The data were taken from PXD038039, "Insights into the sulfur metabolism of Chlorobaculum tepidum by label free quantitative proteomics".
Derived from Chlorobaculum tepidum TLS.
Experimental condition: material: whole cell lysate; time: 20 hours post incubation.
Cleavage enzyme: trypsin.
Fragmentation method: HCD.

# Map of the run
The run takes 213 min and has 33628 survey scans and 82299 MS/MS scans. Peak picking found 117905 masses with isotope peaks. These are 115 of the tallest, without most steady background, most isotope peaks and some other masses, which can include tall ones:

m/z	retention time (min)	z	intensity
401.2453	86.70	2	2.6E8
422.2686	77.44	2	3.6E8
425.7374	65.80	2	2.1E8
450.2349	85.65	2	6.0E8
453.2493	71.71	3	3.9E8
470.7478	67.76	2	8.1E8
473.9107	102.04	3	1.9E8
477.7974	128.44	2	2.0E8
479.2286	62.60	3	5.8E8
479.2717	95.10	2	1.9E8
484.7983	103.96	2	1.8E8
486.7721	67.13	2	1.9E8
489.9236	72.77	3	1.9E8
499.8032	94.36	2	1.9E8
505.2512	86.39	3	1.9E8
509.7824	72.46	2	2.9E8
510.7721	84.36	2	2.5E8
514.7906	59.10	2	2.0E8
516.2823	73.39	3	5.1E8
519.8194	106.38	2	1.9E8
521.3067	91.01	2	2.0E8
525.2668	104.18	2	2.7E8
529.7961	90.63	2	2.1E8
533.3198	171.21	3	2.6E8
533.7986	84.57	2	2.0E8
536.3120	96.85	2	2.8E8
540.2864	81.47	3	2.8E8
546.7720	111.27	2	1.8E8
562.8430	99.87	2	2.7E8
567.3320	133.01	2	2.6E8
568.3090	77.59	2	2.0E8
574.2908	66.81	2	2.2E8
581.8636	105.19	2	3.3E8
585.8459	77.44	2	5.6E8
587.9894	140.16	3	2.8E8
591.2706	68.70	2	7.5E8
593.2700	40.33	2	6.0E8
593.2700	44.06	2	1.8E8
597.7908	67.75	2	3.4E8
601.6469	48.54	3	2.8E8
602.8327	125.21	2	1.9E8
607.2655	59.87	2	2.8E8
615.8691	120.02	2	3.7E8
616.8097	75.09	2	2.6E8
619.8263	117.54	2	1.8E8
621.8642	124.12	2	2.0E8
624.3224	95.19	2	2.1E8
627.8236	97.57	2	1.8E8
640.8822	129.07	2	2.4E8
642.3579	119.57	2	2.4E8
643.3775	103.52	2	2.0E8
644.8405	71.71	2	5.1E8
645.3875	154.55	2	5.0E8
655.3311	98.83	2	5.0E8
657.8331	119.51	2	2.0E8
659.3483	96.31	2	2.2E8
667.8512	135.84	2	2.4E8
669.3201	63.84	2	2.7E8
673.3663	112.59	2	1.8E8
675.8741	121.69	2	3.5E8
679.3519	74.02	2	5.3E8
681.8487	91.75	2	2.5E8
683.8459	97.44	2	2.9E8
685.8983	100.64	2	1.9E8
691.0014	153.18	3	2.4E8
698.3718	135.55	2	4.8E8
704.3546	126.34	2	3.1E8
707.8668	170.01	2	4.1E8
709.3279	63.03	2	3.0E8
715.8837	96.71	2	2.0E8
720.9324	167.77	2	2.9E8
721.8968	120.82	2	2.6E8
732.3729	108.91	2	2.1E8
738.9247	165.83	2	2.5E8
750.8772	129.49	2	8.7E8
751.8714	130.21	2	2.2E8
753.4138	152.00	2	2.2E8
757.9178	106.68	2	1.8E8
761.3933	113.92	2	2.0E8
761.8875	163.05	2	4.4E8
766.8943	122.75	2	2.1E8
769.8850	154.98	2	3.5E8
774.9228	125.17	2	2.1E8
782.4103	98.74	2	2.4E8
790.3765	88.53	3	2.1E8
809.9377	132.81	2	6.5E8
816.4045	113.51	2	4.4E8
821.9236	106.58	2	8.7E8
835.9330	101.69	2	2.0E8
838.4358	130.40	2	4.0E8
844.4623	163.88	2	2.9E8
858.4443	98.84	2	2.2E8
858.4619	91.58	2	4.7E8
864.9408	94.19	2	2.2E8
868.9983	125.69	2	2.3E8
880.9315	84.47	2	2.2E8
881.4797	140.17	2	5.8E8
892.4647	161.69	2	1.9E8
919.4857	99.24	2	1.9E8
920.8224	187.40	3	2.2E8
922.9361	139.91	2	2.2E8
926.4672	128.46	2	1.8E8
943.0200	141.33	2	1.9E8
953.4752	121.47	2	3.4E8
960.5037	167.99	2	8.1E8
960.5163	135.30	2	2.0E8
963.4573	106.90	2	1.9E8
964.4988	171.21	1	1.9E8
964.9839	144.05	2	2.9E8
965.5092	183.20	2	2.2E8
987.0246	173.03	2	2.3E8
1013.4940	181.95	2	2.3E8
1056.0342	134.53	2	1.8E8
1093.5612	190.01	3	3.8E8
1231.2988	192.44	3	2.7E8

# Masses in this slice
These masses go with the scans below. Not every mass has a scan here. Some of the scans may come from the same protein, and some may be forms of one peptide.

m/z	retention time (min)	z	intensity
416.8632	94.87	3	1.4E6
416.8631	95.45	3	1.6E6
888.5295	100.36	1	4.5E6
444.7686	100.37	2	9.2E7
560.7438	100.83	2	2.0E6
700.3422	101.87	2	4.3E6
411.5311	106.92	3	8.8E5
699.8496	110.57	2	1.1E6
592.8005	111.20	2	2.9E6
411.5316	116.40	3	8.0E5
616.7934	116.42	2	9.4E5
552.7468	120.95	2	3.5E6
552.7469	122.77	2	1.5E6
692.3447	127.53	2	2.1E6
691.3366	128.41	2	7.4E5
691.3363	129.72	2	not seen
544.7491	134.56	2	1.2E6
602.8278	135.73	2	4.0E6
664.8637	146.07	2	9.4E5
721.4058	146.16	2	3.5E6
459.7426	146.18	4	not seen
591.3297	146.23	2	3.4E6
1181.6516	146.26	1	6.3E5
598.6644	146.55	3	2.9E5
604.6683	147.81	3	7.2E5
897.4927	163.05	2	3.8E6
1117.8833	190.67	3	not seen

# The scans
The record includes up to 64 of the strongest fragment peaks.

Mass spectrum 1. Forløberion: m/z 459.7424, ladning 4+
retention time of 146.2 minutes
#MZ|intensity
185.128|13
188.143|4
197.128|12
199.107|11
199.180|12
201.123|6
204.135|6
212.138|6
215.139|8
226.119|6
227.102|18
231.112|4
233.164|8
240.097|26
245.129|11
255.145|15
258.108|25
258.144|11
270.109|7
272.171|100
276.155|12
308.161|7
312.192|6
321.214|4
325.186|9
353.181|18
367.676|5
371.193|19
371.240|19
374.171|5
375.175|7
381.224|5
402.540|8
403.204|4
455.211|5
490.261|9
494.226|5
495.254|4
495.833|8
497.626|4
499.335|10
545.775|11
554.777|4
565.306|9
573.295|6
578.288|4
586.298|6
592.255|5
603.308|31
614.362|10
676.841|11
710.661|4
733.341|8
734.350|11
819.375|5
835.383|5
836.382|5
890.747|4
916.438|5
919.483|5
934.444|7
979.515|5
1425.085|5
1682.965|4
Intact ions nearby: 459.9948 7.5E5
Peaks accounted for: {"197.128": "int(VP)", "199.107": "int(PE-28)", "227.102": "int(PE)", "240.097": "b2-18", "245.129": "int(FP)", "255.145": "y2-17", "258.108": "b2", "272.171": "y2", "353.181": "b3-18", "371.193": "b3", "371.240": "y3", "374.171": "int(FPE)", "402.540": "y10^3+", "490.261": "y8^2+", "499.335": "y4", "545.775": "y9-18^2+", "554.777": "y9^2+", "592.255": "int(PEID[Cation:Al]I)", "603.308": "y10^2+", "614.362": "y5", "676.841": "y11^2+", "979.515": "y8"}
Call: EQIIFPEIDIDKVPR + an aluminium ion in place of three protons (+23.958 Da) (site open) 90%
Source protein: Large ribosomal subunit protein uL5 (rplE, Q8KAI4)

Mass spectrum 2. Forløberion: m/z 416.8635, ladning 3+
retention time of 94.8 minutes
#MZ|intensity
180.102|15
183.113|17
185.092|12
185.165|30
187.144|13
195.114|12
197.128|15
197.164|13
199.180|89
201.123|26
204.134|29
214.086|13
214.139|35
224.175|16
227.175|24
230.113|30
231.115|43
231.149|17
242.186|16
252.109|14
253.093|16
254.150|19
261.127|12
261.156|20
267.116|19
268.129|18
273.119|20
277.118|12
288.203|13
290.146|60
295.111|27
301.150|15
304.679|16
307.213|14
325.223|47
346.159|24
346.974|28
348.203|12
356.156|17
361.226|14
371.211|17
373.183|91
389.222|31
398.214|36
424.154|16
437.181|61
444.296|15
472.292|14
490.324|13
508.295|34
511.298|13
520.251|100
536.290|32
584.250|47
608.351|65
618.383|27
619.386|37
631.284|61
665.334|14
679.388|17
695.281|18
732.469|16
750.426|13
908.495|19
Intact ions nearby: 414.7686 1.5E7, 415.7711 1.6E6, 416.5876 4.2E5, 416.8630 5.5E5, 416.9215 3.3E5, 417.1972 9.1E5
Peaks accounted for: {"195.114": "b3^2+", "224.175": "b2-18", "242.186": "b2", "273.119": "y2-17", "290.146": "y2", "325.223": "b3-64", "361.226": "a3", "371.211": "b3-18", "373.183": "y3-64", "389.222": "b3", "424.154": "int(M[Oxidation]FE)", "437.181": "y3", "472.292": "b4-64", "508.295": "a4", "520.251": "y4-64", "536.290": "b4", "584.250": "y4", "665.334": "b5", "695.281": "y5-18"}
Call: KIM[Oxidation]FEFM[Oxidation]DR 99%
Source protein: Large ribosomal subunit protein uL5 (rplE, Q8KAI4)
Further peaks fit a co-eluting peptide: LIISAAAPLHNK [z=3] - b2 227.175, y2 261.156, y3 398.214, y4 511.298, y5 608.351, y6 679.388, y7 750.426, y9 908.495

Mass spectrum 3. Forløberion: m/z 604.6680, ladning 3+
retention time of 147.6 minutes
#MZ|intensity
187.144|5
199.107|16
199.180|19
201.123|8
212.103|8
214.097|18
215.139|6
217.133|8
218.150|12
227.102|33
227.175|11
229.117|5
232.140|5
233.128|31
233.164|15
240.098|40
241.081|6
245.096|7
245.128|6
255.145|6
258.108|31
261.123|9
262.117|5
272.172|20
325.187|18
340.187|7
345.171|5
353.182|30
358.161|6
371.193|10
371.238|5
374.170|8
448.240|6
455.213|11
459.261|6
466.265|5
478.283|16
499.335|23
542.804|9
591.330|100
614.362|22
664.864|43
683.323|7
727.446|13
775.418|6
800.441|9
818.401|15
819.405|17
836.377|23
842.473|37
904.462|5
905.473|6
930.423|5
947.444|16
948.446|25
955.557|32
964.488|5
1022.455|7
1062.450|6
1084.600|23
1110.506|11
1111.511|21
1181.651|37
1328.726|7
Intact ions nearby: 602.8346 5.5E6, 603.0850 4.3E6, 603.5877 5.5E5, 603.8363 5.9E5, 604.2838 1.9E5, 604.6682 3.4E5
Against scan 1, this peptide measures about 23.96 Da lighter. Shared peaks include scan 1's b2, b3, y2, y3, y4 and y5. Shifted by that mass, divided by the ion's charge: that scan's y8 to 955.557, y8^2+ to 478.283, y9^2+ to 542.804, y10^2+ to 591.330, y11^2+ to 664.864.
Peaks accounted for: {"199.107": "int(PE-28)", "199.180": "int(II-28)", "201.123": "int(ID-28)", "217.133": "int(FP-28)", "227.102": "int(PE)", "227.175": "int(II)", "229.117": "int(ID)", "240.098": "b2-18", "241.081": "b2-17", "245.128": "int(FP)", "255.145": "y2-17", "258.108": "b2", "272.172": "y2", "340.187": "int(PEI)", "353.182": "b3-18", "358.161": "int(EID)", "371.193": "b3", "371.238": "y3", "374.170": "int(FPE)", "455.213": "int(PEID)", "466.265": "b4-18", "478.283": "y8^2+", "499.335": "y4", "542.804": "y9^2+", "591.330": "y10^2+", "614.362": "y5", "664.864": "y11^2+", "683.323": "int(PEIDID)", "727.446": "y6", "842.473": "y7", "955.557": "y8", "1084.600": "y9", "1181.651": "y10", "1328.726": "y11"}
Call: EQIIFPEIDIDKVPR 99%
Source protein: Large ribosomal subunit protein uL5 (rplE, Q8KAI4)

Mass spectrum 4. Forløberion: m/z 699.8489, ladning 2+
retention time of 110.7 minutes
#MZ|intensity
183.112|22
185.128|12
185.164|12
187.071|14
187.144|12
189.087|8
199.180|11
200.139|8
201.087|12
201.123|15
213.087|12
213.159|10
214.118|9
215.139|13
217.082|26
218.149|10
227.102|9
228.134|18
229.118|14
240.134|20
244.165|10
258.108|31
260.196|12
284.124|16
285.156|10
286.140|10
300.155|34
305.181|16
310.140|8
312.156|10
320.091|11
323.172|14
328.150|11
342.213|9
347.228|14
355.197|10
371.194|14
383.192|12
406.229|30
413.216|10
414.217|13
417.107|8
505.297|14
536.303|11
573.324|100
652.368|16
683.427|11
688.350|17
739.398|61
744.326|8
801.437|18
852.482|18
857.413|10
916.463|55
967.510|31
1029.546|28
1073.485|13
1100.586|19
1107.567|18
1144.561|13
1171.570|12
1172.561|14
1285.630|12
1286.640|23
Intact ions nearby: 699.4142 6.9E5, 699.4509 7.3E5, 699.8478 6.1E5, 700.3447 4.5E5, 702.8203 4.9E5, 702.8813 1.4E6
Peaks accounted for: {"200.139": "a2", "201.123": "y2-17", "218.149": "y2", "228.134": "b2", "285.156": "b3", "305.181": "y3", "320.091": "int(GM[Oxidation]D)", "406.229": "y4", "505.297": "y5", "652.368": "y6", "739.398": "y7", "852.482": "y8", "967.510": "y9", "1107.567": "y11-64", "1171.570": "y11"}
Call: INGM[Oxidation]DISFVTSAK 99%
Source protein: Large ribosomal subunit protein uL5 (rplE, Q8KAI4)
Further peaks fit a co-eluting peptide: IGEALDLDPETVK [z=2] - b3 300.155, y3 347.228, b4 371.194, y5 573.324, y6 688.350, y7 801.437, y8 916.463, y9 1029.546, y10 1100.586, y12 1286.640

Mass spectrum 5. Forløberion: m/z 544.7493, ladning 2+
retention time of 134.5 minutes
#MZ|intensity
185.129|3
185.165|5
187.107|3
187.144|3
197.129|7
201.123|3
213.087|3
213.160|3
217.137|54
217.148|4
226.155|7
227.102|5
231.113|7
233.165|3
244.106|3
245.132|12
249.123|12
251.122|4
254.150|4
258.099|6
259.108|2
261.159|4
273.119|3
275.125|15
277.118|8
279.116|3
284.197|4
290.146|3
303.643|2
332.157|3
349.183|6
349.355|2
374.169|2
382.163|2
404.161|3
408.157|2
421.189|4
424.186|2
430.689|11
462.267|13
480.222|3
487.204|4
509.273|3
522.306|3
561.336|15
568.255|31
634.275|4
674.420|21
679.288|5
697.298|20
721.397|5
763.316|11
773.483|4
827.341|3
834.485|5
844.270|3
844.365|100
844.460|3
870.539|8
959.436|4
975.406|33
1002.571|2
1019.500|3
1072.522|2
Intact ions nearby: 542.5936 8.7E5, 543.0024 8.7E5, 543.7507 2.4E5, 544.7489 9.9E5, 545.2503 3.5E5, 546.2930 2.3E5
Peaks accounted for: {"217.137": "a2", "245.132": "b2", "249.123": "int(FE-28)", "251.122": "int(MF-28)", "259.108": "int(FE-18)", "273.119": "y2-17", "277.118": "int(FE)", "279.116": "int(MF)", "290.146": "y2", "404.161": "y3-17", "408.157": "int(MFE)", "421.189": "y3", "424.186": "int(FEF)", "568.255": "y4", "679.288": "y5-18", "697.298": "y5", "827.341": "y6-17", "844.365": "y6", "975.406": "y7"}
Call: IMFEFMDR 99%
Source protein: Large ribosomal subunit protein uL5 (rplE, Q8KAI4)
Further peaks fit a co-eluting peptide: HHPDFEPVLVLSSR [z=3] - b2 275.125, y3 349.183, y4 462.267, b4 487.204, y5 561.336, b5 634.275, y6 674.420, b6 763.316, y7 773.483, y8 870.539, b8 959.436, b9 1072.522

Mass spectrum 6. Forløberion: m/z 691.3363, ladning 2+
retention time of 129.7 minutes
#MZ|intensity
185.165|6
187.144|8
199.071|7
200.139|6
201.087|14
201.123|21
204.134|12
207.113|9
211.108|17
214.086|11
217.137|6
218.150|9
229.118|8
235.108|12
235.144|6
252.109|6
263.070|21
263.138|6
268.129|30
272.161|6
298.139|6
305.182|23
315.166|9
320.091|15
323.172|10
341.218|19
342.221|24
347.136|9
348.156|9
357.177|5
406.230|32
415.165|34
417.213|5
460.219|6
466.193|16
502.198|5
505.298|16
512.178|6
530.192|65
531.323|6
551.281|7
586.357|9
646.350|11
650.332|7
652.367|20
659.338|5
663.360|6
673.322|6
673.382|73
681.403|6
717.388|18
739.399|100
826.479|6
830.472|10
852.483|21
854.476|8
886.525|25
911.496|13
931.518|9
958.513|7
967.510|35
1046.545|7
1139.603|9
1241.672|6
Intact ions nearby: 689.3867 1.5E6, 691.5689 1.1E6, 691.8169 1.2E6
Relative to scan 4, this peptide measures about 17.03 Da lighter. Shared peaks include scan 4's y2, y3, y4, y5, y6, y7, y8 and y9. Shifted by that mass: scan 4's b2 to 211.108, b3 to 268.129.
Peaks accounted for: {"200.139": "y2-18", "201.123": "y2-17", "207.113": "int(SF-28)", "211.108": "b2", "218.150": "y2", "229.118": "int(DI)", "235.108": "int(SF)", "263.070": "int(M[Oxidation]D)", "268.129": "b3", "305.182": "y3", "320.091": "int(GM[Oxidation]D)", "406.230": "y4", "415.165": "b4", "466.193": "b5-64", "502.198": "a5", "505.298": "y5", "512.178": "b5-18", "530.192": "b5", "652.367": "y6", "659.338": "prec-64^2+", "739.399": "y7", "852.483": "y8", "967.510": "y9"}
Call: IN[Ammonia-loss]GM[Oxidation]DISFVTSAK 75%; other 25%
Source protein: Large ribosomal subunit protein uL5 (rplE, Q8KAI4), if the peptide is right

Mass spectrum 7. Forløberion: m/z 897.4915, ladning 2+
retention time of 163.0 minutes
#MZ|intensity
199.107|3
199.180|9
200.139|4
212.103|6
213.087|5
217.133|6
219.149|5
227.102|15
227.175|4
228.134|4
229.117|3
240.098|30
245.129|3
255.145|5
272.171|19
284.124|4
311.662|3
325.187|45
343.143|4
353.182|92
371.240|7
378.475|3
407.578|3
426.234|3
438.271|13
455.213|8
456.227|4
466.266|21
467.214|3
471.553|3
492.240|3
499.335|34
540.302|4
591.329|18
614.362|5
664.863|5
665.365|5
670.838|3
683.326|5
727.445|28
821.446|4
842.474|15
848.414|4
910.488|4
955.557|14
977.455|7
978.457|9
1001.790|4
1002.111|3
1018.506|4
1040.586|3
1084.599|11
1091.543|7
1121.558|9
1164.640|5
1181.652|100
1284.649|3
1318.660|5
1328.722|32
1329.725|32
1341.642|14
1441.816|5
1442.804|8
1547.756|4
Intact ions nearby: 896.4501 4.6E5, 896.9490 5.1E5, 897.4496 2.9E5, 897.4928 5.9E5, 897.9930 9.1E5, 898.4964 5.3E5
Relative to scan 3, the neutral mass is about 18.01 Da lighter. The peaks in common include that scan's y6, y7, y8, y9, y10, y10^2+, y11 and y11^2+. Shifted by that mass: scan 3's b2 to 240.098, b3 to 353.182.
Peaks accounted for: {"199.107": "int(PE-28)", "199.180": "int(II-28)", "212.103": "a2", "217.133": "int(FP-28)", "227.102": "int(PE)", "227.175": "int(II)", "229.117": "int(ID)", "240.098": "b2", "245.129": "int(FP)", "255.145": "y2-17", "272.171": "y2", "325.187": "a3", "353.182": "b3", "371.240": "y3", "438.271": "a4", "455.213": "int(PEID)", "466.266": "b4", "499.335": "y4", "591.329": "y10^2+", "614.362": "y5", "664.863": "y11^2+", "665.365": "y11^2+ isotope", "683.326": "int(PEIDID)", "727.445": "y6", "842.474": "y7", "955.557": "y8", "1084.599": "y9", "1181.652": "y10", "1328.722": "y11", "1329.725": "y11 isotope", "1441.816": "y12"}
Call: [Glu->pyro-Glu]-EQIIFPEIDIDKVPR 75%; other 25%
Source protein: Large ribosomal subunit protein uL5 (rplE, Q8KAI4), if the peptide is right

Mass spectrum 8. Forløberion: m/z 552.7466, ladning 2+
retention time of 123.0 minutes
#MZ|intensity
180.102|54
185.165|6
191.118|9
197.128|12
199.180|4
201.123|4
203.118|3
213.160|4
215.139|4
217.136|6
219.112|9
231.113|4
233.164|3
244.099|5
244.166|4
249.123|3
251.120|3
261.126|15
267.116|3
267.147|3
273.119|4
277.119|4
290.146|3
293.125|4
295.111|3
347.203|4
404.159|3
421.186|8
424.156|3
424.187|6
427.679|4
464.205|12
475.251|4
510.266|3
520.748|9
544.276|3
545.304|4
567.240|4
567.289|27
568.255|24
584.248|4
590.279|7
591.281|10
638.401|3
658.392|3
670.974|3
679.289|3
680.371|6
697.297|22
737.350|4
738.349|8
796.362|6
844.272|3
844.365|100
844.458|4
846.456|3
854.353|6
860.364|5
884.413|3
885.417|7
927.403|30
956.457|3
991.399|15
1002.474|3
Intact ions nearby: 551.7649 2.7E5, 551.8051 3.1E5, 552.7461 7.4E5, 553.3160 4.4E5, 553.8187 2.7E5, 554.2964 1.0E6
Against scan 5, this peptide measures about 15.99 Da heavier. Recurring here: scan 5's y2, y3, y4, y5 and y6. Shifted by that mass: that scan's b2 to 261.126, y7 to 991.399.
Peaks accounted for: {"197.128": "b2-64", "261.126": "b2", "273.119": "y2-17", "290.146": "y2", "404.159": "y3-17", "421.186": "y3", "424.156": "int(M[Oxidation]FE)", "424.187": "int(FEF)", "520.748": "prec-64^2+", "568.255": "y4", "679.289": "y5-18", "697.297": "y5", "844.365": "y6", "927.403": "y7-64", "991.399": "y7"}
Call: IM[Oxidation]FEFMDR 99%
Source protein: Large ribosomal subunit protein uL5 (rplE, Q8KAI4)

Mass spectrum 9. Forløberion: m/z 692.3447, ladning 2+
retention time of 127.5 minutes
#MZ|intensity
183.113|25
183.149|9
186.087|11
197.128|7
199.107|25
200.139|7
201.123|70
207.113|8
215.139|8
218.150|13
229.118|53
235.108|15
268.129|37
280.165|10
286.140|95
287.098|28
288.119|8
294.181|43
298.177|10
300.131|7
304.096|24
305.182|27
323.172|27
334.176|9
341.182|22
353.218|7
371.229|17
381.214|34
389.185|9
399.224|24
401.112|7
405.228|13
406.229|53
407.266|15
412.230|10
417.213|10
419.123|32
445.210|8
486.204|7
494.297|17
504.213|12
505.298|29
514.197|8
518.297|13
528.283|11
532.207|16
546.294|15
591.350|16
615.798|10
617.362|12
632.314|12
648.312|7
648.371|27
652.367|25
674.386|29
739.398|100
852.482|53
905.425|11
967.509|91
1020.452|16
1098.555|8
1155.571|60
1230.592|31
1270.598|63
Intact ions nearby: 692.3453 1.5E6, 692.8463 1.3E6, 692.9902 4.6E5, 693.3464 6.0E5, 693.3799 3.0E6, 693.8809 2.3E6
Relative to scan 4, the neutral mass is about 15.01 Da lighter. Recurring here: that scan's y2, y3, y4, y5, y6, y7, y8 and y9.
Peaks accounted for: {"200.139": "y2-18", "201.123": "a2", "207.113": "int(SF-28)", "218.150": "y2", "229.118": "b2", "235.108": "int(SF)", "268.129": "b3-18", "286.140": "b3", "304.096": "int(N[Deamidated]GM)", "305.182": "y3", "334.176": "int(SFV)", "406.229": "y4", "419.123": "int(N[Deamidated]GMD)", "504.213": "a5", "505.298": "y5", "514.197": "b5-18", "532.207": "b5", "652.367": "y6", "739.398": "y7", "852.482": "y8", "967.509": "y9", "1098.555": "y10", "1155.571": "y11", "1270.598": "y12"}
Call: IN[Deamidated]GMDISFVTSAK 99%
Source protein: Large ribosomal subunit protein uL5 (rplE, Q8KAI4)

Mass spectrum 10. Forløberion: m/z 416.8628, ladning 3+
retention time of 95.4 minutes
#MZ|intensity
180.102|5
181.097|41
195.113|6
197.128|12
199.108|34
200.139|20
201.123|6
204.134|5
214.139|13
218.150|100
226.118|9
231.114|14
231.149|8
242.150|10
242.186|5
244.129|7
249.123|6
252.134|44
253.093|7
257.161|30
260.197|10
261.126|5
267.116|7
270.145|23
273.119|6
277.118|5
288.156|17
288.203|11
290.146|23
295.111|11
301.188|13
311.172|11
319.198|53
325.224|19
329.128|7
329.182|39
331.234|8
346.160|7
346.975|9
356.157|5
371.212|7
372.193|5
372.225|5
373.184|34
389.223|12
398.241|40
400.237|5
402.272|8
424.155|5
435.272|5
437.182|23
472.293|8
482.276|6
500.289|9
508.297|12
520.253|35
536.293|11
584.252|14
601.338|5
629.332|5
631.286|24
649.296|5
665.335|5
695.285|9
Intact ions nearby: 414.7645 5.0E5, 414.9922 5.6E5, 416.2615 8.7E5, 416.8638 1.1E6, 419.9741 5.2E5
Same precursor as scan 2. Recurring here: that scan's b2, b3, b3^2+, b4, b5, y2, y3 and y4.
Peaks accounted for: {"195.113": "b3^2+", "242.186": "b2", "273.119": "y2-17", "290.146": "y2", "325.224": "b3-64", "371.212": "b3-18", "372.193": "b3-17", "373.184": "y3-64", "389.223": "b3", "437.182": "y3", "472.293": "b4-64", "508.297": "a4", "520.253": "y4-64", "536.293": "b4", "584.252": "y4", "601.338": "b5-64", "649.296": "y5-64", "665.335": "b5", "695.285": "y5-18"}
Call: KIM[Oxidation]FEFM[Oxidation]DR 90%
Source protein: Large ribosomal subunit protein uL5 (rplE, Q8KAI4)

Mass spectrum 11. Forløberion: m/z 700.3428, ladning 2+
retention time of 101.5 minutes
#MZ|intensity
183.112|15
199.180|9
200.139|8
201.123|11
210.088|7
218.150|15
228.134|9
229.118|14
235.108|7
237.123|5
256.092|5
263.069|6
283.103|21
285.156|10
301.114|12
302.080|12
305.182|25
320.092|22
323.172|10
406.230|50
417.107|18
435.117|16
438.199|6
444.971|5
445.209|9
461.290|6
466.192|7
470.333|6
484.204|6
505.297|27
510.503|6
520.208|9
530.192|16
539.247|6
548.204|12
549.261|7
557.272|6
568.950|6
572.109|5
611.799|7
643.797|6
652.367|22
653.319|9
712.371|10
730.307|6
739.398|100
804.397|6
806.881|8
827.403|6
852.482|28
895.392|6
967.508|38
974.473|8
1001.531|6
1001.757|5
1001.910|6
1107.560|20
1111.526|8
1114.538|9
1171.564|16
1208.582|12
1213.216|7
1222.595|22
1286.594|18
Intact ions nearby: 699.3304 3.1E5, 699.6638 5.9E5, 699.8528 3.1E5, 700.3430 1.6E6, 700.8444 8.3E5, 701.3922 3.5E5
Relative to scan 4, this peptide measures about 0.99 Da heavier. Shared peaks include that scan's y3, y4, y5, y6, y7, y8, y9 and y11. Moved by the same mass: scan 4's b2 to 229.118.
Peaks accounted for: {"200.139": "y2-18", "201.123": "a2", "218.150": "y2", "229.118": "b2", "235.108": "int(SF)", "263.069": "int(M[Oxidation]D)", "305.182": "y3", "320.092": "int(N[Deamidated]GM[Oxidation])", "406.230": "y4", "435.117": "int(N[Deamidated]GM[Oxidation]D)", "484.204": "b5-64", "505.297": "y5", "520.208": "a5", "530.192": "b5-18", "548.204": "b5", "549.261": "y10-17^2+", "611.799": "y12-64^2+", "643.797": "y12^2+", "652.367": "y6", "730.307": "b7-18", "739.398": "y7", "852.482": "y8", "895.392": "b8", "967.508": "y9", "1107.560": "y11-64", "1114.538": "y10", "1171.564": "y11", "1222.595": "y12-64", "1286.594": "y12"}
Call: IN[Deamidated]GM[Oxidation]DISFVTSAK 99%
Source protein: Large ribosomal subunit protein uL5 (rplE, Q8KAI4)

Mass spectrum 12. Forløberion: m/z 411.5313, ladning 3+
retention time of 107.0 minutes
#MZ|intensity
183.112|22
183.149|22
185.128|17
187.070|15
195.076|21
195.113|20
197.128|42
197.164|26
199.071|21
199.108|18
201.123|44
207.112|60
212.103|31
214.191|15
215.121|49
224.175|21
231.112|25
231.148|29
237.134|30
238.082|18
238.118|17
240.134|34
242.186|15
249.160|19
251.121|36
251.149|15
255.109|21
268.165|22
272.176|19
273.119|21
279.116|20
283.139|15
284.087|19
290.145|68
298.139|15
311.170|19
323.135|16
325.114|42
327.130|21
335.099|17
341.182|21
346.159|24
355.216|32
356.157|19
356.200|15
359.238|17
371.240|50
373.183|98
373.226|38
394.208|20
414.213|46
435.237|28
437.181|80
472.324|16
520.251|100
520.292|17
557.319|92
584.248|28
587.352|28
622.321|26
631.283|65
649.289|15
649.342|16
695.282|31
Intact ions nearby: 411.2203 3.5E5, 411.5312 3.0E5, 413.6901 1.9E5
Against scan 10, this peptide measures about 15.99 Da lighter. Recurring here: scan 10's b2, y2, y3 and y4. Moved by the same mass: that scan's b3 to 373.226, b4 to 520.292, b5 to 649.342.
Peaks accounted for: {"214.191": "a2", "224.175": "b2-18", "242.186": "b2", "273.119": "y2-17", "290.145": "y2", "355.216": "b3-18", "356.200": "b3-17", "373.183": "y3-64", "373.226": "b3", "437.181": "y3", "520.251": "y4-64", "520.292": "b4", "584.248": "y4", "649.289": "y5-64", "649.342": "b5", "695.282": "y5-18"}
Call: KIMFEFM[Oxidation]DR 99%
Source protein: Large ribosomal subunit protein uL5 (rplE, Q8KAI4)

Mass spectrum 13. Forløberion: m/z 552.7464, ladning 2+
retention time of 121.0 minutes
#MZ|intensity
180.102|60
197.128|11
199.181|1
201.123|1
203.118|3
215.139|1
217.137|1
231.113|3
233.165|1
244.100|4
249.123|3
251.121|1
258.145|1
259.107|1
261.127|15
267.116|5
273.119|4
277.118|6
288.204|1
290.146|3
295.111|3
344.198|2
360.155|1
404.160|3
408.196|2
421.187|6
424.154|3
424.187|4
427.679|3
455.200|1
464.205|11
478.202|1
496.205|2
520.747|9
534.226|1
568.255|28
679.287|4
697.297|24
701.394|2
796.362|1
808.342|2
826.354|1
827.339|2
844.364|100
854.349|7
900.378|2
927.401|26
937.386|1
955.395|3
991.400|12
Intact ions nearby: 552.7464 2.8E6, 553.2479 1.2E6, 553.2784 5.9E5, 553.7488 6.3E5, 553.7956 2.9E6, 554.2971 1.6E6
The same precursor as scan 8, but 2 min earlier. The peaks in common include scan 8's b2, y2, y3, y4, y5, y6 and y7.
Peaks accounted for: {"197.128": "b2-64", "249.123": "int(FE-28)", "259.107": "int(FE-18)", "261.127": "b2", "267.116": "int(M[Oxidation]F-28)", "273.119": "y2-17", "277.118": "int(FE)", "290.146": "y2", "295.111": "int(M[Oxidation]F)", "344.198": "b3-64", "404.160": "y3-17", "408.196": "b3", "421.187": "y3", "424.154": "int(M[Oxidation]FE)", "424.187": "int(FEF)", "464.205": "y7-64^2+", "496.205": "y7^2+", "520.747": "prec-64^2+", "568.255": "y4", "679.287": "y5-18", "697.297": "y5", "826.354": "y6-18", "827.339": "y6-17", "844.364": "y6", "927.401": "y7-64", "991.400": "y7"}
Call: IM[Oxidation]FEFMDR 99%
Source protein: Large ribosomal subunit protein uL5 (rplE, Q8KAI4)

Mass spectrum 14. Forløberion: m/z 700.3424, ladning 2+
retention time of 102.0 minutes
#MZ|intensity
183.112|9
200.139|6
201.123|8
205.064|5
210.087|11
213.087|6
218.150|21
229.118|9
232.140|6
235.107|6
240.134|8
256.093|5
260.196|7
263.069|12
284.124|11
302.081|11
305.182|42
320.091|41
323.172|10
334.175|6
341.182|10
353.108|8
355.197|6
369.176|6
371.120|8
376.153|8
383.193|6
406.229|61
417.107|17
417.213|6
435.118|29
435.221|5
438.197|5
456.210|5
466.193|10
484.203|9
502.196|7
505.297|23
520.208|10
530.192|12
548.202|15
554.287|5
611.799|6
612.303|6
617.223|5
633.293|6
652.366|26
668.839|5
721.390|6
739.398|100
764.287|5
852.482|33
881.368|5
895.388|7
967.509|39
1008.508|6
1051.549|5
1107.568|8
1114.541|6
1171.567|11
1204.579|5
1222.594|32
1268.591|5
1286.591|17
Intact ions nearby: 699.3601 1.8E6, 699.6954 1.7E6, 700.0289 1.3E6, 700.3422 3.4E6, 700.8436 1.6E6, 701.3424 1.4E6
Same precursor as scan 11. Shared peaks include scan 11's y5, y6, y7, y8, y9, y10, y11 and y12.
Peaks accounted for: {"200.139": "y2-18", "201.123": "a2", "205.064": "int(GM[Oxidation])", "218.150": "y2", "229.118": "b2", "235.107": "int(SF)", "263.069": "int(M[Oxidation]D)", "305.182": "y3", "320.091": "int(N[Deamidated]GM[Oxidation])", "334.175": "int(SFV)", "369.176": "b4-64", "376.153": "int(M[Oxidation]DI)", "406.229": "y4", "435.118": "int(N[Deamidated]GM[Oxidation]D)", "435.221": "int(SFVT)", "484.203": "b5-64", "505.297": "y5", "520.208": "a5", "530.192": "b5-18", "548.202": "b5", "652.366": "y6", "721.390": "y7-18", "739.398": "y7", "852.482": "y8", "895.388": "b8", "967.509": "y9", "1107.568": "y11-64", "1114.541": "y10", "1171.567": "y11", "1222.594": "y12-64", "1268.591": "y12-18", "1286.591": "y12"}
Call: IN[Deamidated]GM[Oxidation]DISFVTSAK 99%
Source protein: Large ribosomal subunit protein uL5 (rplE, Q8KAI4)

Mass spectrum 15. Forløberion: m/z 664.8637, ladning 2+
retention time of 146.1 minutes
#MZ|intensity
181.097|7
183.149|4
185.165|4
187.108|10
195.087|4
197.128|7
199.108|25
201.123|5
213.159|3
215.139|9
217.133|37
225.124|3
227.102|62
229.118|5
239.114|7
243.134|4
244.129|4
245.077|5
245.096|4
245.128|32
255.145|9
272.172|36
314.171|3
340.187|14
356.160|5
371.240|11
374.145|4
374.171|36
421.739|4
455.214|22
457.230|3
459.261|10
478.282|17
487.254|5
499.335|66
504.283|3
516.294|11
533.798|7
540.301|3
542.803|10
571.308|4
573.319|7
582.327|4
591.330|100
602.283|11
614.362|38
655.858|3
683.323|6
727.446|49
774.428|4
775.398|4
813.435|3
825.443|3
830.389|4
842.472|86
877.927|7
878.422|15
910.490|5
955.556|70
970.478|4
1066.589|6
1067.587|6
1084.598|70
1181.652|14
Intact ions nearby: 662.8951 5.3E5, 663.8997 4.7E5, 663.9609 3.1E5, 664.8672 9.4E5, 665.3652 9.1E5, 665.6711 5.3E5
Relative to scan 3, this peptide measures about 483.27 Da lighter. Recurring here: scan 3's y6, y7, y8, y8^2+, y9, y9^2+, y10 and y10^2+.
Peaks accounted for: {"197.128": "int(VP)", "199.108": "int(PE-28)", "201.123": "int(ID-28)", "215.139": "int(EI-28)", "217.133": "a2", "225.124": "int(EI-18)", "227.102": "int(PE)", "229.118": "int(ID)", "243.134": "int(EI)", "244.129": "int(DK)", "245.128": "b2", "255.145": "y2-17", "272.172": "y2", "340.187": "int(PEI)", "356.160": "b3-18", "371.240": "y3", "374.171": "b3", "421.739": "y7^2+", "455.214": "int(PEID)", "457.230": "int(IDID)", "459.261": "a4", "478.282": "y8^2+", "487.254": "b4", "499.335": "y4", "533.798": "y9-18^2+", "542.803": "y9^2+", "582.327": "y10-18^2+", "591.330": "y10^2+", "602.283": "b5", "614.362": "y5", "655.858": "prec-18^2+", "683.323": "int(PEIDID)", "727.446": "y6", "825.443": "y7-17", "830.389": "b7", "842.472": "y7", "955.556": "y8", "1066.589": "y9-18", "1067.587": "y9-18 isotope", "1084.598": "y9", "1181.652": "y10"}
Call: FPEIDIDKVPR 99%
Source protein: Large ribosomal subunit protein uL5 (rplE, Q8KAI4)

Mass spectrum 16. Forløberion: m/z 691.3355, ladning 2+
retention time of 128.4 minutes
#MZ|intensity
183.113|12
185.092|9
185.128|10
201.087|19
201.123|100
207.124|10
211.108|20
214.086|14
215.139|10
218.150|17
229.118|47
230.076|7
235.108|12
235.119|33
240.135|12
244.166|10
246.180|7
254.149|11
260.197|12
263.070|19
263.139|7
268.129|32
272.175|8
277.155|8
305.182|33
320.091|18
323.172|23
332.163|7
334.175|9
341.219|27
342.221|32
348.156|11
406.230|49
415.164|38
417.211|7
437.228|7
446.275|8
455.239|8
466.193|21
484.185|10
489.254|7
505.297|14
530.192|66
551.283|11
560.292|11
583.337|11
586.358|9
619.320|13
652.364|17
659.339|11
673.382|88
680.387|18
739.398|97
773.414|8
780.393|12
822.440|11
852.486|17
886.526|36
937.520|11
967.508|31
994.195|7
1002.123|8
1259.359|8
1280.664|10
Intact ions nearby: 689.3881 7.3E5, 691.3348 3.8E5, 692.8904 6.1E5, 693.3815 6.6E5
Compared with scan 4, the neutral mass is about 17.03 Da lighter. Recurring here: that scan's y2, y3, y4, y5, y6, y7, y8 and y9. Moved by the same mass: scan 4's b2 to 211.108, b3 to 268.129.
Peaks accounted for: {"183.113": "a2", "201.123": "y2-17", "211.108": "b2", "218.150": "y2", "229.118": "int(DI)", "235.108": "int(SF)", "240.135": "a3", "263.070": "int(M[Oxidation]D)", "268.129": "b3", "305.182": "y3", "320.091": "int(GM[Oxidation]D)", "334.175": "int(SFV)", "406.230": "y4", "415.164": "b4", "466.193": "b5-64", "505.297": "y5", "530.192": "b5", "652.364": "y6", "659.339": "prec-64^2+", "739.398": "y7", "852.486": "y8", "967.508": "y9"}
Call: IN[Ammonia-loss]GM[Oxidation]DISFVTSAK 75%; other 25%
Source protein: Large ribosomal subunit protein uL5 (rplE, Q8KAI4), if the peptide is right

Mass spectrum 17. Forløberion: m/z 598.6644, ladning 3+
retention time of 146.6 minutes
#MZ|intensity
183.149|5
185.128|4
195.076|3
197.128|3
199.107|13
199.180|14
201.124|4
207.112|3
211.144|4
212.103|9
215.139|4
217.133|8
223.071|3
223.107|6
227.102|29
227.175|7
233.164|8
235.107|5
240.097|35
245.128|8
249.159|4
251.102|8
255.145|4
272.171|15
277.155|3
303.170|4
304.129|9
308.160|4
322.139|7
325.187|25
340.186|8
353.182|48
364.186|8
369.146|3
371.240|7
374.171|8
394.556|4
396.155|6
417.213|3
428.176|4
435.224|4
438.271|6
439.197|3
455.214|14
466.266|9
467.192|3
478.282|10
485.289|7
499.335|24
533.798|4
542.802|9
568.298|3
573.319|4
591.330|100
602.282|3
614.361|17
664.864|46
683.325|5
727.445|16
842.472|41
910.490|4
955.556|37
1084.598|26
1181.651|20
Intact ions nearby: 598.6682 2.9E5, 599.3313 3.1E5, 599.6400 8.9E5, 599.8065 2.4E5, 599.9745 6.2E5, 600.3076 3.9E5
Relative to scan 3, this peptide measures about 18.01 Da lighter. Recurring here: scan 3's y7, y8, y8^2+, y9, y9^2+, y10, y10^2+ and y11^2+. Moved by the same mass: that scan's b2 to 240.097, b3 to 353.182.
Peaks accounted for: {"197.128": "int(VP)", "199.107": "int(PE-28)", "199.180": "int(II-28)", "212.103": "a2", "217.133": "int(FP-28)", "223.071": "b2-17", "227.102": "int(PE)", "227.175": "int(II)", "240.097": "b2", "245.128": "int(FP)", "255.145": "y2-17", "272.171": "y2", "325.187": "a3", "340.186": "int(PEI)", "353.182": "b3", "371.240": "y3", "374.171": "int(FPE)", "438.271": "a4", "455.214": "int(PEID)", "466.266": "b4", "478.282": "y8^2+", "499.335": "y4", "533.798": "y9-18^2+", "542.802": "y9^2+", "568.298": "int(PEIDI)", "591.330": "y10^2+", "614.361": "y5", "664.864": "y11^2+", "683.325": "int(PEIDID)", "727.445": "y6", "842.472": "y7", "955.556": "y8", "1084.598": "y9", "1181.651": "y10"}
Call: [Glu->pyro-Glu]-EQIIFPEIDIDKVPR 75%; other 25%
Source protein: Large ribosomal subunit protein uL5 (rplE, Q8KAI4), if the peptide is right

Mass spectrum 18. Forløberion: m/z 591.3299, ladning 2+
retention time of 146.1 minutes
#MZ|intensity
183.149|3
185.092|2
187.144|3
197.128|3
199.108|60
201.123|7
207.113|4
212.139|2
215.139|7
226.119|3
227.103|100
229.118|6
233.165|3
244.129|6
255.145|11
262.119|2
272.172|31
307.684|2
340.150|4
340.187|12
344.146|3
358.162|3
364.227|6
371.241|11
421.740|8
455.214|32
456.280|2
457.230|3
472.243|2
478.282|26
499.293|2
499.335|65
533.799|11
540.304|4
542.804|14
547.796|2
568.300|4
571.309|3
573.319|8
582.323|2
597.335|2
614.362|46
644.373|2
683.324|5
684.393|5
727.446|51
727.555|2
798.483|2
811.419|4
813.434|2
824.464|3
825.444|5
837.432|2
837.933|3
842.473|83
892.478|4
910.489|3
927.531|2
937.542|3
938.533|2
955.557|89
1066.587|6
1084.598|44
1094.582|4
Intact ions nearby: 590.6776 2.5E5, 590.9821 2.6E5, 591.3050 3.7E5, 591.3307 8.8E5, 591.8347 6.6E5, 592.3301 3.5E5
Relative to scan 15, the neutral mass is about 147.07 Da lighter. Shared peaks include that scan's y5, y6, y7, y7^2+, y8, y8^2+, y9 and y9^2+. Moved by the same mass: that scan's b3 to 227.103 (b2 here), b4 to 340.187 (b3 here), b5 to 455.214 (b4 here), b7 to 683.324 (b6 here).
Peaks accounted for: {"197.128": "int(VP)", "199.108": "a2", "201.123": "int(ID-28)", "227.103": "b2", "229.118": "int(ID)", "244.129": "int(DK)", "255.145": "y2-17", "272.172": "y2", "307.684": "y5^2+", "340.150": "int(EID-18)", "340.187": "b3", "344.146": "int(DID)", "358.162": "int(EID)", "364.227": "y6^2+", "371.241": "y3", "421.740": "y7^2+", "455.214": "b4", "456.280": "int(IDKV)", "457.230": "int(IDID)", "472.243": "int(DIDK)", "478.282": "y8^2+", "499.335": "y4", "533.799": "y9-18^2+", "540.304": "a5", "542.804": "y9^2+", "568.300": "b5", "582.323": "prec-18^2+", "597.335": "y5-17", "614.362": "y5", "683.324": "b6", "727.446": "y6", "811.419": "b7", "824.464": "y7-18", "825.444": "y7-17", "842.473": "y7", "892.478": "b8-18", "910.489": "b8", "937.542": "y8-18", "938.533": "y8-17", "955.557": "y8", "1066.587": "y9-18", "1084.598": "y9"}
Call: PEIDIDKVPR 99%
Source protein: Large ribosomal subunit protein uL5 (rplE, Q8KAI4)

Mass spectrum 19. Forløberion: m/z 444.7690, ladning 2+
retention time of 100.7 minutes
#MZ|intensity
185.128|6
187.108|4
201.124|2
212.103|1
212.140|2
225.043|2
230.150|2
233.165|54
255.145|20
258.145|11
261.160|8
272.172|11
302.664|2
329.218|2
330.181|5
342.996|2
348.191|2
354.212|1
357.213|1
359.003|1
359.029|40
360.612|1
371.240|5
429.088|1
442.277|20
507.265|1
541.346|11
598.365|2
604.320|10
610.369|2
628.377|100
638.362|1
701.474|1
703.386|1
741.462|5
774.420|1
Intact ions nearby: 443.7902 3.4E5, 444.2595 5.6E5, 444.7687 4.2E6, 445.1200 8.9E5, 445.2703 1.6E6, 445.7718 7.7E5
Peaks accounted for: {"187.108": "int(SV)", "201.124": "int(IS)", "233.165": "a2", "255.145": "y2-17", "258.145": "int(SVA)", "261.160": "b2", "272.172": "y2", "330.181": "b3-18", "348.191": "b3", "354.212": "y3-17", "357.213": "int(SVAV)", "371.240": "y3", "442.277": "y4", "541.346": "y5", "610.369": "y6-18", "628.377": "y6", "741.462": "y7"}
Call: FISVAVPR 99%
Source protein: Large ribosomal subunit protein uL5 (rplE, Q8KAI4)

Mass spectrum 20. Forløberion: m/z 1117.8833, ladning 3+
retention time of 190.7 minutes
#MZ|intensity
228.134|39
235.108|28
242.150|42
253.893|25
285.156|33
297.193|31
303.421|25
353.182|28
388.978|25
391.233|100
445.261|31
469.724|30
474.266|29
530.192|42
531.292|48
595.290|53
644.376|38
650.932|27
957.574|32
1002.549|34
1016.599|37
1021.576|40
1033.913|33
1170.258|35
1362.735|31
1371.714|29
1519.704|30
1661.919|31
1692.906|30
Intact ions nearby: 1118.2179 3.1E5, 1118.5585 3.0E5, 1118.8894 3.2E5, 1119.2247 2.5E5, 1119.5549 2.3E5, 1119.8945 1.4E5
Peaks accounted for: {"228.134": "b2", "285.156": "b3", "391.233": "y3", "530.192": "b5-17", "531.292": "y5-64", "595.290": "y5", "644.376": "y6-64", "957.574": "y9-64", "1021.576": "y9"}
Call: INGM[Oxidation]DISFVTSAKTDEEAYELLSLLGM[Oxidation]PFK 60%; other 40%
Source protein: Large ribosomal subunit protein uL5 (rplE, Q8KAI4), if the peptide is right

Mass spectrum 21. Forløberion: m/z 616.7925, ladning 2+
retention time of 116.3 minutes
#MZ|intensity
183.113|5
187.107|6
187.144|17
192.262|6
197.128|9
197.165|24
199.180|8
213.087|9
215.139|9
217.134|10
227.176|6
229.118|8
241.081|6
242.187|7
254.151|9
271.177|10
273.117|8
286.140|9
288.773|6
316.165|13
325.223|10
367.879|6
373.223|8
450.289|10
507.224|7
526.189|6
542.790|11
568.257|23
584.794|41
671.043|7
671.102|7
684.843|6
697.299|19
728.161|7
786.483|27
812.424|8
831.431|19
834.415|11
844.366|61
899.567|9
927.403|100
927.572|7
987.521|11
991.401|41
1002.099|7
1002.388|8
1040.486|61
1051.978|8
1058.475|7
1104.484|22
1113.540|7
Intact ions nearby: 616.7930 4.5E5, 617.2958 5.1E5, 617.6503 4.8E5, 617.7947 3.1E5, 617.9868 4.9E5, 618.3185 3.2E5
Compared with scan 8, this peptide measures about 128.09 Da heavier. Shared peaks include scan 8's y4, y5, y6 and y7.
Peaks accounted for: {"242.187": "b2", "273.117": "y2-17", "325.223": "b3-64", "568.257": "y4", "584.794": "prec-64^2+", "697.299": "y5", "844.366": "y6", "927.403": "y7-64", "991.401": "y7", "1040.486": "y8-64", "1058.475": "b8", "1104.484": "y8"}
Call: KIM[Oxidation]FEFMDR 99%
Source protein: Large ribosomal subunit protein uL5 (rplE, Q8KAI4)

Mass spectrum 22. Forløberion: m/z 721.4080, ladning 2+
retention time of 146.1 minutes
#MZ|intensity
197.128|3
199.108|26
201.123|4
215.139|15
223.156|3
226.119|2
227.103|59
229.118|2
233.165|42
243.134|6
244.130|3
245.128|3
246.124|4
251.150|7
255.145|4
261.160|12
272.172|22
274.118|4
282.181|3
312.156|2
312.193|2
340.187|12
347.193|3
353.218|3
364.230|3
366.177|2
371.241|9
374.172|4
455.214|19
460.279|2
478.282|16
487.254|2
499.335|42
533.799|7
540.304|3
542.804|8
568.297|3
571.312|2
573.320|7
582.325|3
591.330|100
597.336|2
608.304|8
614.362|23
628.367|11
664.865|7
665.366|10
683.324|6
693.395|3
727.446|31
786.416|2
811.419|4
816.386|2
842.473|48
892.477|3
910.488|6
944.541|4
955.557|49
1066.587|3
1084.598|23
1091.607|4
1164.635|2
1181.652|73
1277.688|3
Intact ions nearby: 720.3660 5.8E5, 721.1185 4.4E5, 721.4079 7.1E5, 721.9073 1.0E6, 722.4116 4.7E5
Against scan 15, the neutral mass is about 113.09 Da heavier. Recurring here: scan 15's y6, y7, y8, y8^2+, y9, y9^2+, y10 and y10^2+. Moved by the same mass: that scan's b3 to 487.254 (b4 here).
Peaks accounted for: {"197.128": "int(VP)", "199.108": "int(PE-28)", "201.123": "int(ID-28)", "215.139": "int(EI-28)", "227.103": "int(PE)", "229.118": "int(ID)", "233.165": "a2", "243.134": "int(EI)", "244.130": "int(DK)", "245.128": "int(FP)", "255.145": "y2-17", "261.160": "b2", "272.172": "y2", "340.187": "int(PEI)", "364.230": "y6^2+", "371.241": "y3", "374.172": "int(FPE)", "455.214": "int(PEID)", "478.282": "y8^2+", "487.254": "b4", "499.335": "y4", "533.799": "y9-18^2+", "542.804": "y9^2+", "568.297": "int(PEIDI)", "582.325": "b5-18", "591.330": "y10^2+", "597.336": "y5-17", "614.362": "y5", "664.865": "y11^2+", "665.366": "y11^2+ isotope", "683.324": "int(PEIDID)", "727.446": "y6", "842.473": "y7", "955.557": "y8", "1066.587": "y9-18", "1084.598": "y9", "1164.635": "y10-17", "1181.652": "y10"}
Call: IFPEIDIDKVPR 99%
Source protein: Large ribosomal subunit protein uL5 (rplE, Q8KAI4)

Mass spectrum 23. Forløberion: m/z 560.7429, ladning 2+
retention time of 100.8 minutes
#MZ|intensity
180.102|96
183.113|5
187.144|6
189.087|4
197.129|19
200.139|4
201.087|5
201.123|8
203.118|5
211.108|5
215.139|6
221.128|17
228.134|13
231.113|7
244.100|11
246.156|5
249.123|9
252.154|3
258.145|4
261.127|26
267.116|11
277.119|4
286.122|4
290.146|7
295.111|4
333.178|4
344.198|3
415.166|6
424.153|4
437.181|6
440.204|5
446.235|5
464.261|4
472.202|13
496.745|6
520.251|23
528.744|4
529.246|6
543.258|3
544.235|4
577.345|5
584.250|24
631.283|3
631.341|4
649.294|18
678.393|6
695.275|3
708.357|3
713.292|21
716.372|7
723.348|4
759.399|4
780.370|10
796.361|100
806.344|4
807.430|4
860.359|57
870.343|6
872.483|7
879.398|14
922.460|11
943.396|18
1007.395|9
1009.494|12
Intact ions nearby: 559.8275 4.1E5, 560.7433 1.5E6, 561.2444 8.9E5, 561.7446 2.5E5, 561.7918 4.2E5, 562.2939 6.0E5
Against scan 8, the neutral mass is about 15.99 Da heavier. Recurring here: that scan's b2 and y2. Shifted by that mass: that scan's y3 to 437.181, y4 to 584.250, y5 to 713.292, y6 to 860.359, y7 to 1007.395.
Peaks accounted for: {"197.129": "b2-64", "261.127": "b2", "290.146": "y2", "344.198": "b3-64", "424.153": "int(M[Oxidation]FE)", "437.181": "y3", "520.251": "y4-64", "528.744": "prec-64^2+", "584.250": "y4", "649.294": "y5-64", "695.275": "y5-18", "713.292": "y5", "796.361": "y6-64", "860.359": "y6", "943.396": "y7-64", "1007.395": "y7"}
Call: IM[Oxidation]FEFM[Oxidation]DR 99%
Source protein: Large ribosomal subunit protein uL5 (rplE, Q8KAI4)

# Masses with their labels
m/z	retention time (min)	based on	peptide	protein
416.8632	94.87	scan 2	KIM[Oxidation]FEFM[Oxidation]DR	rplE
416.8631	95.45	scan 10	KIM[Oxidation]FEFM[Oxidation]DR	rplE
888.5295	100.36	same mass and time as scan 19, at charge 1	FISVAVPR	rplE
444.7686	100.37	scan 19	FISVAVPR	rplE
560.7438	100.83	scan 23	IM[Oxidation]FEFM[Oxidation]DR	rplE
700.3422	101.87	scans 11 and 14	IN[Deamidated]GM[Oxidation]DISFVTSAK	rplE
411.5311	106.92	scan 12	KIMFEFM[Oxidation]DR	rplE
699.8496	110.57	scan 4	INGM[Oxidation]DISFVTSAK	rplE
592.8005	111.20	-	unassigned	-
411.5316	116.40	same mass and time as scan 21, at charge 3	KIM[Oxidation]FEFMDR	rplE
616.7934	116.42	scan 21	KIM[Oxidation]FEFMDR	rplE
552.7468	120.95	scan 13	IM[Oxidation]FEFMDR	rplE
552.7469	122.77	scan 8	IM[Oxidation]FEFMDR	rplE
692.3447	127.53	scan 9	IN[Deamidated]GMDISFVTSAK	rplE
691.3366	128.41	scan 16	IN[Ammonia-loss]GM[Oxidation]DISFVTSAK (uncertain)	rplE, if the peptide is right
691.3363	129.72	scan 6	IN[Ammonia-loss]GM[Oxidation]DISFVTSAK (uncertain)	rplE, if the peptide is right
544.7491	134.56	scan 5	IMFEFMDR	rplE
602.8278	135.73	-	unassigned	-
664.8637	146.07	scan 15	FPEIDIDKVPR	rplE
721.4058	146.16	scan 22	IFPEIDIDKVPR	rplE
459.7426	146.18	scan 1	EQIIFPEIDIDKVPR plus an aluminium ion in place of three protons (+23.958 Da), site not determined	rplE
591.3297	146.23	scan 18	PEIDIDKVPR	rplE
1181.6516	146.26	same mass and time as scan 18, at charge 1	PEIDIDKVPR	rplE
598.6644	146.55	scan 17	[Glu->pyro-Glu]-EQIIFPEIDIDKVPR (uncertain)	rplE, if the peptide is right
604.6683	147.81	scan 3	EQIIFPEIDIDKVPR	rplE
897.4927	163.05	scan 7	[Glu->pyro-Glu]-EQIIFPEIDIDKVPR (uncertain)	rplE, if the peptide is right
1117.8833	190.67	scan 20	INGM[Oxidation]DISFVTSAKTDEEAYELLSLLGM[Oxidation]PFK (uncertain)	rplE, if the peptide is right

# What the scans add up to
- Scans 1, 2, 3, 4, 5, 8, 9, 10, 11, 12, 13, 14, 15, 18, 19, 21, 22 and 23: 8 peptides of Large ribosomal subunit protein uL5 (rplE, Q8KAI4). These scans cover residues 95-111 and 135-162 of its 183 residues. Scans 6, 7, 16, 17 and 20 may belong here too.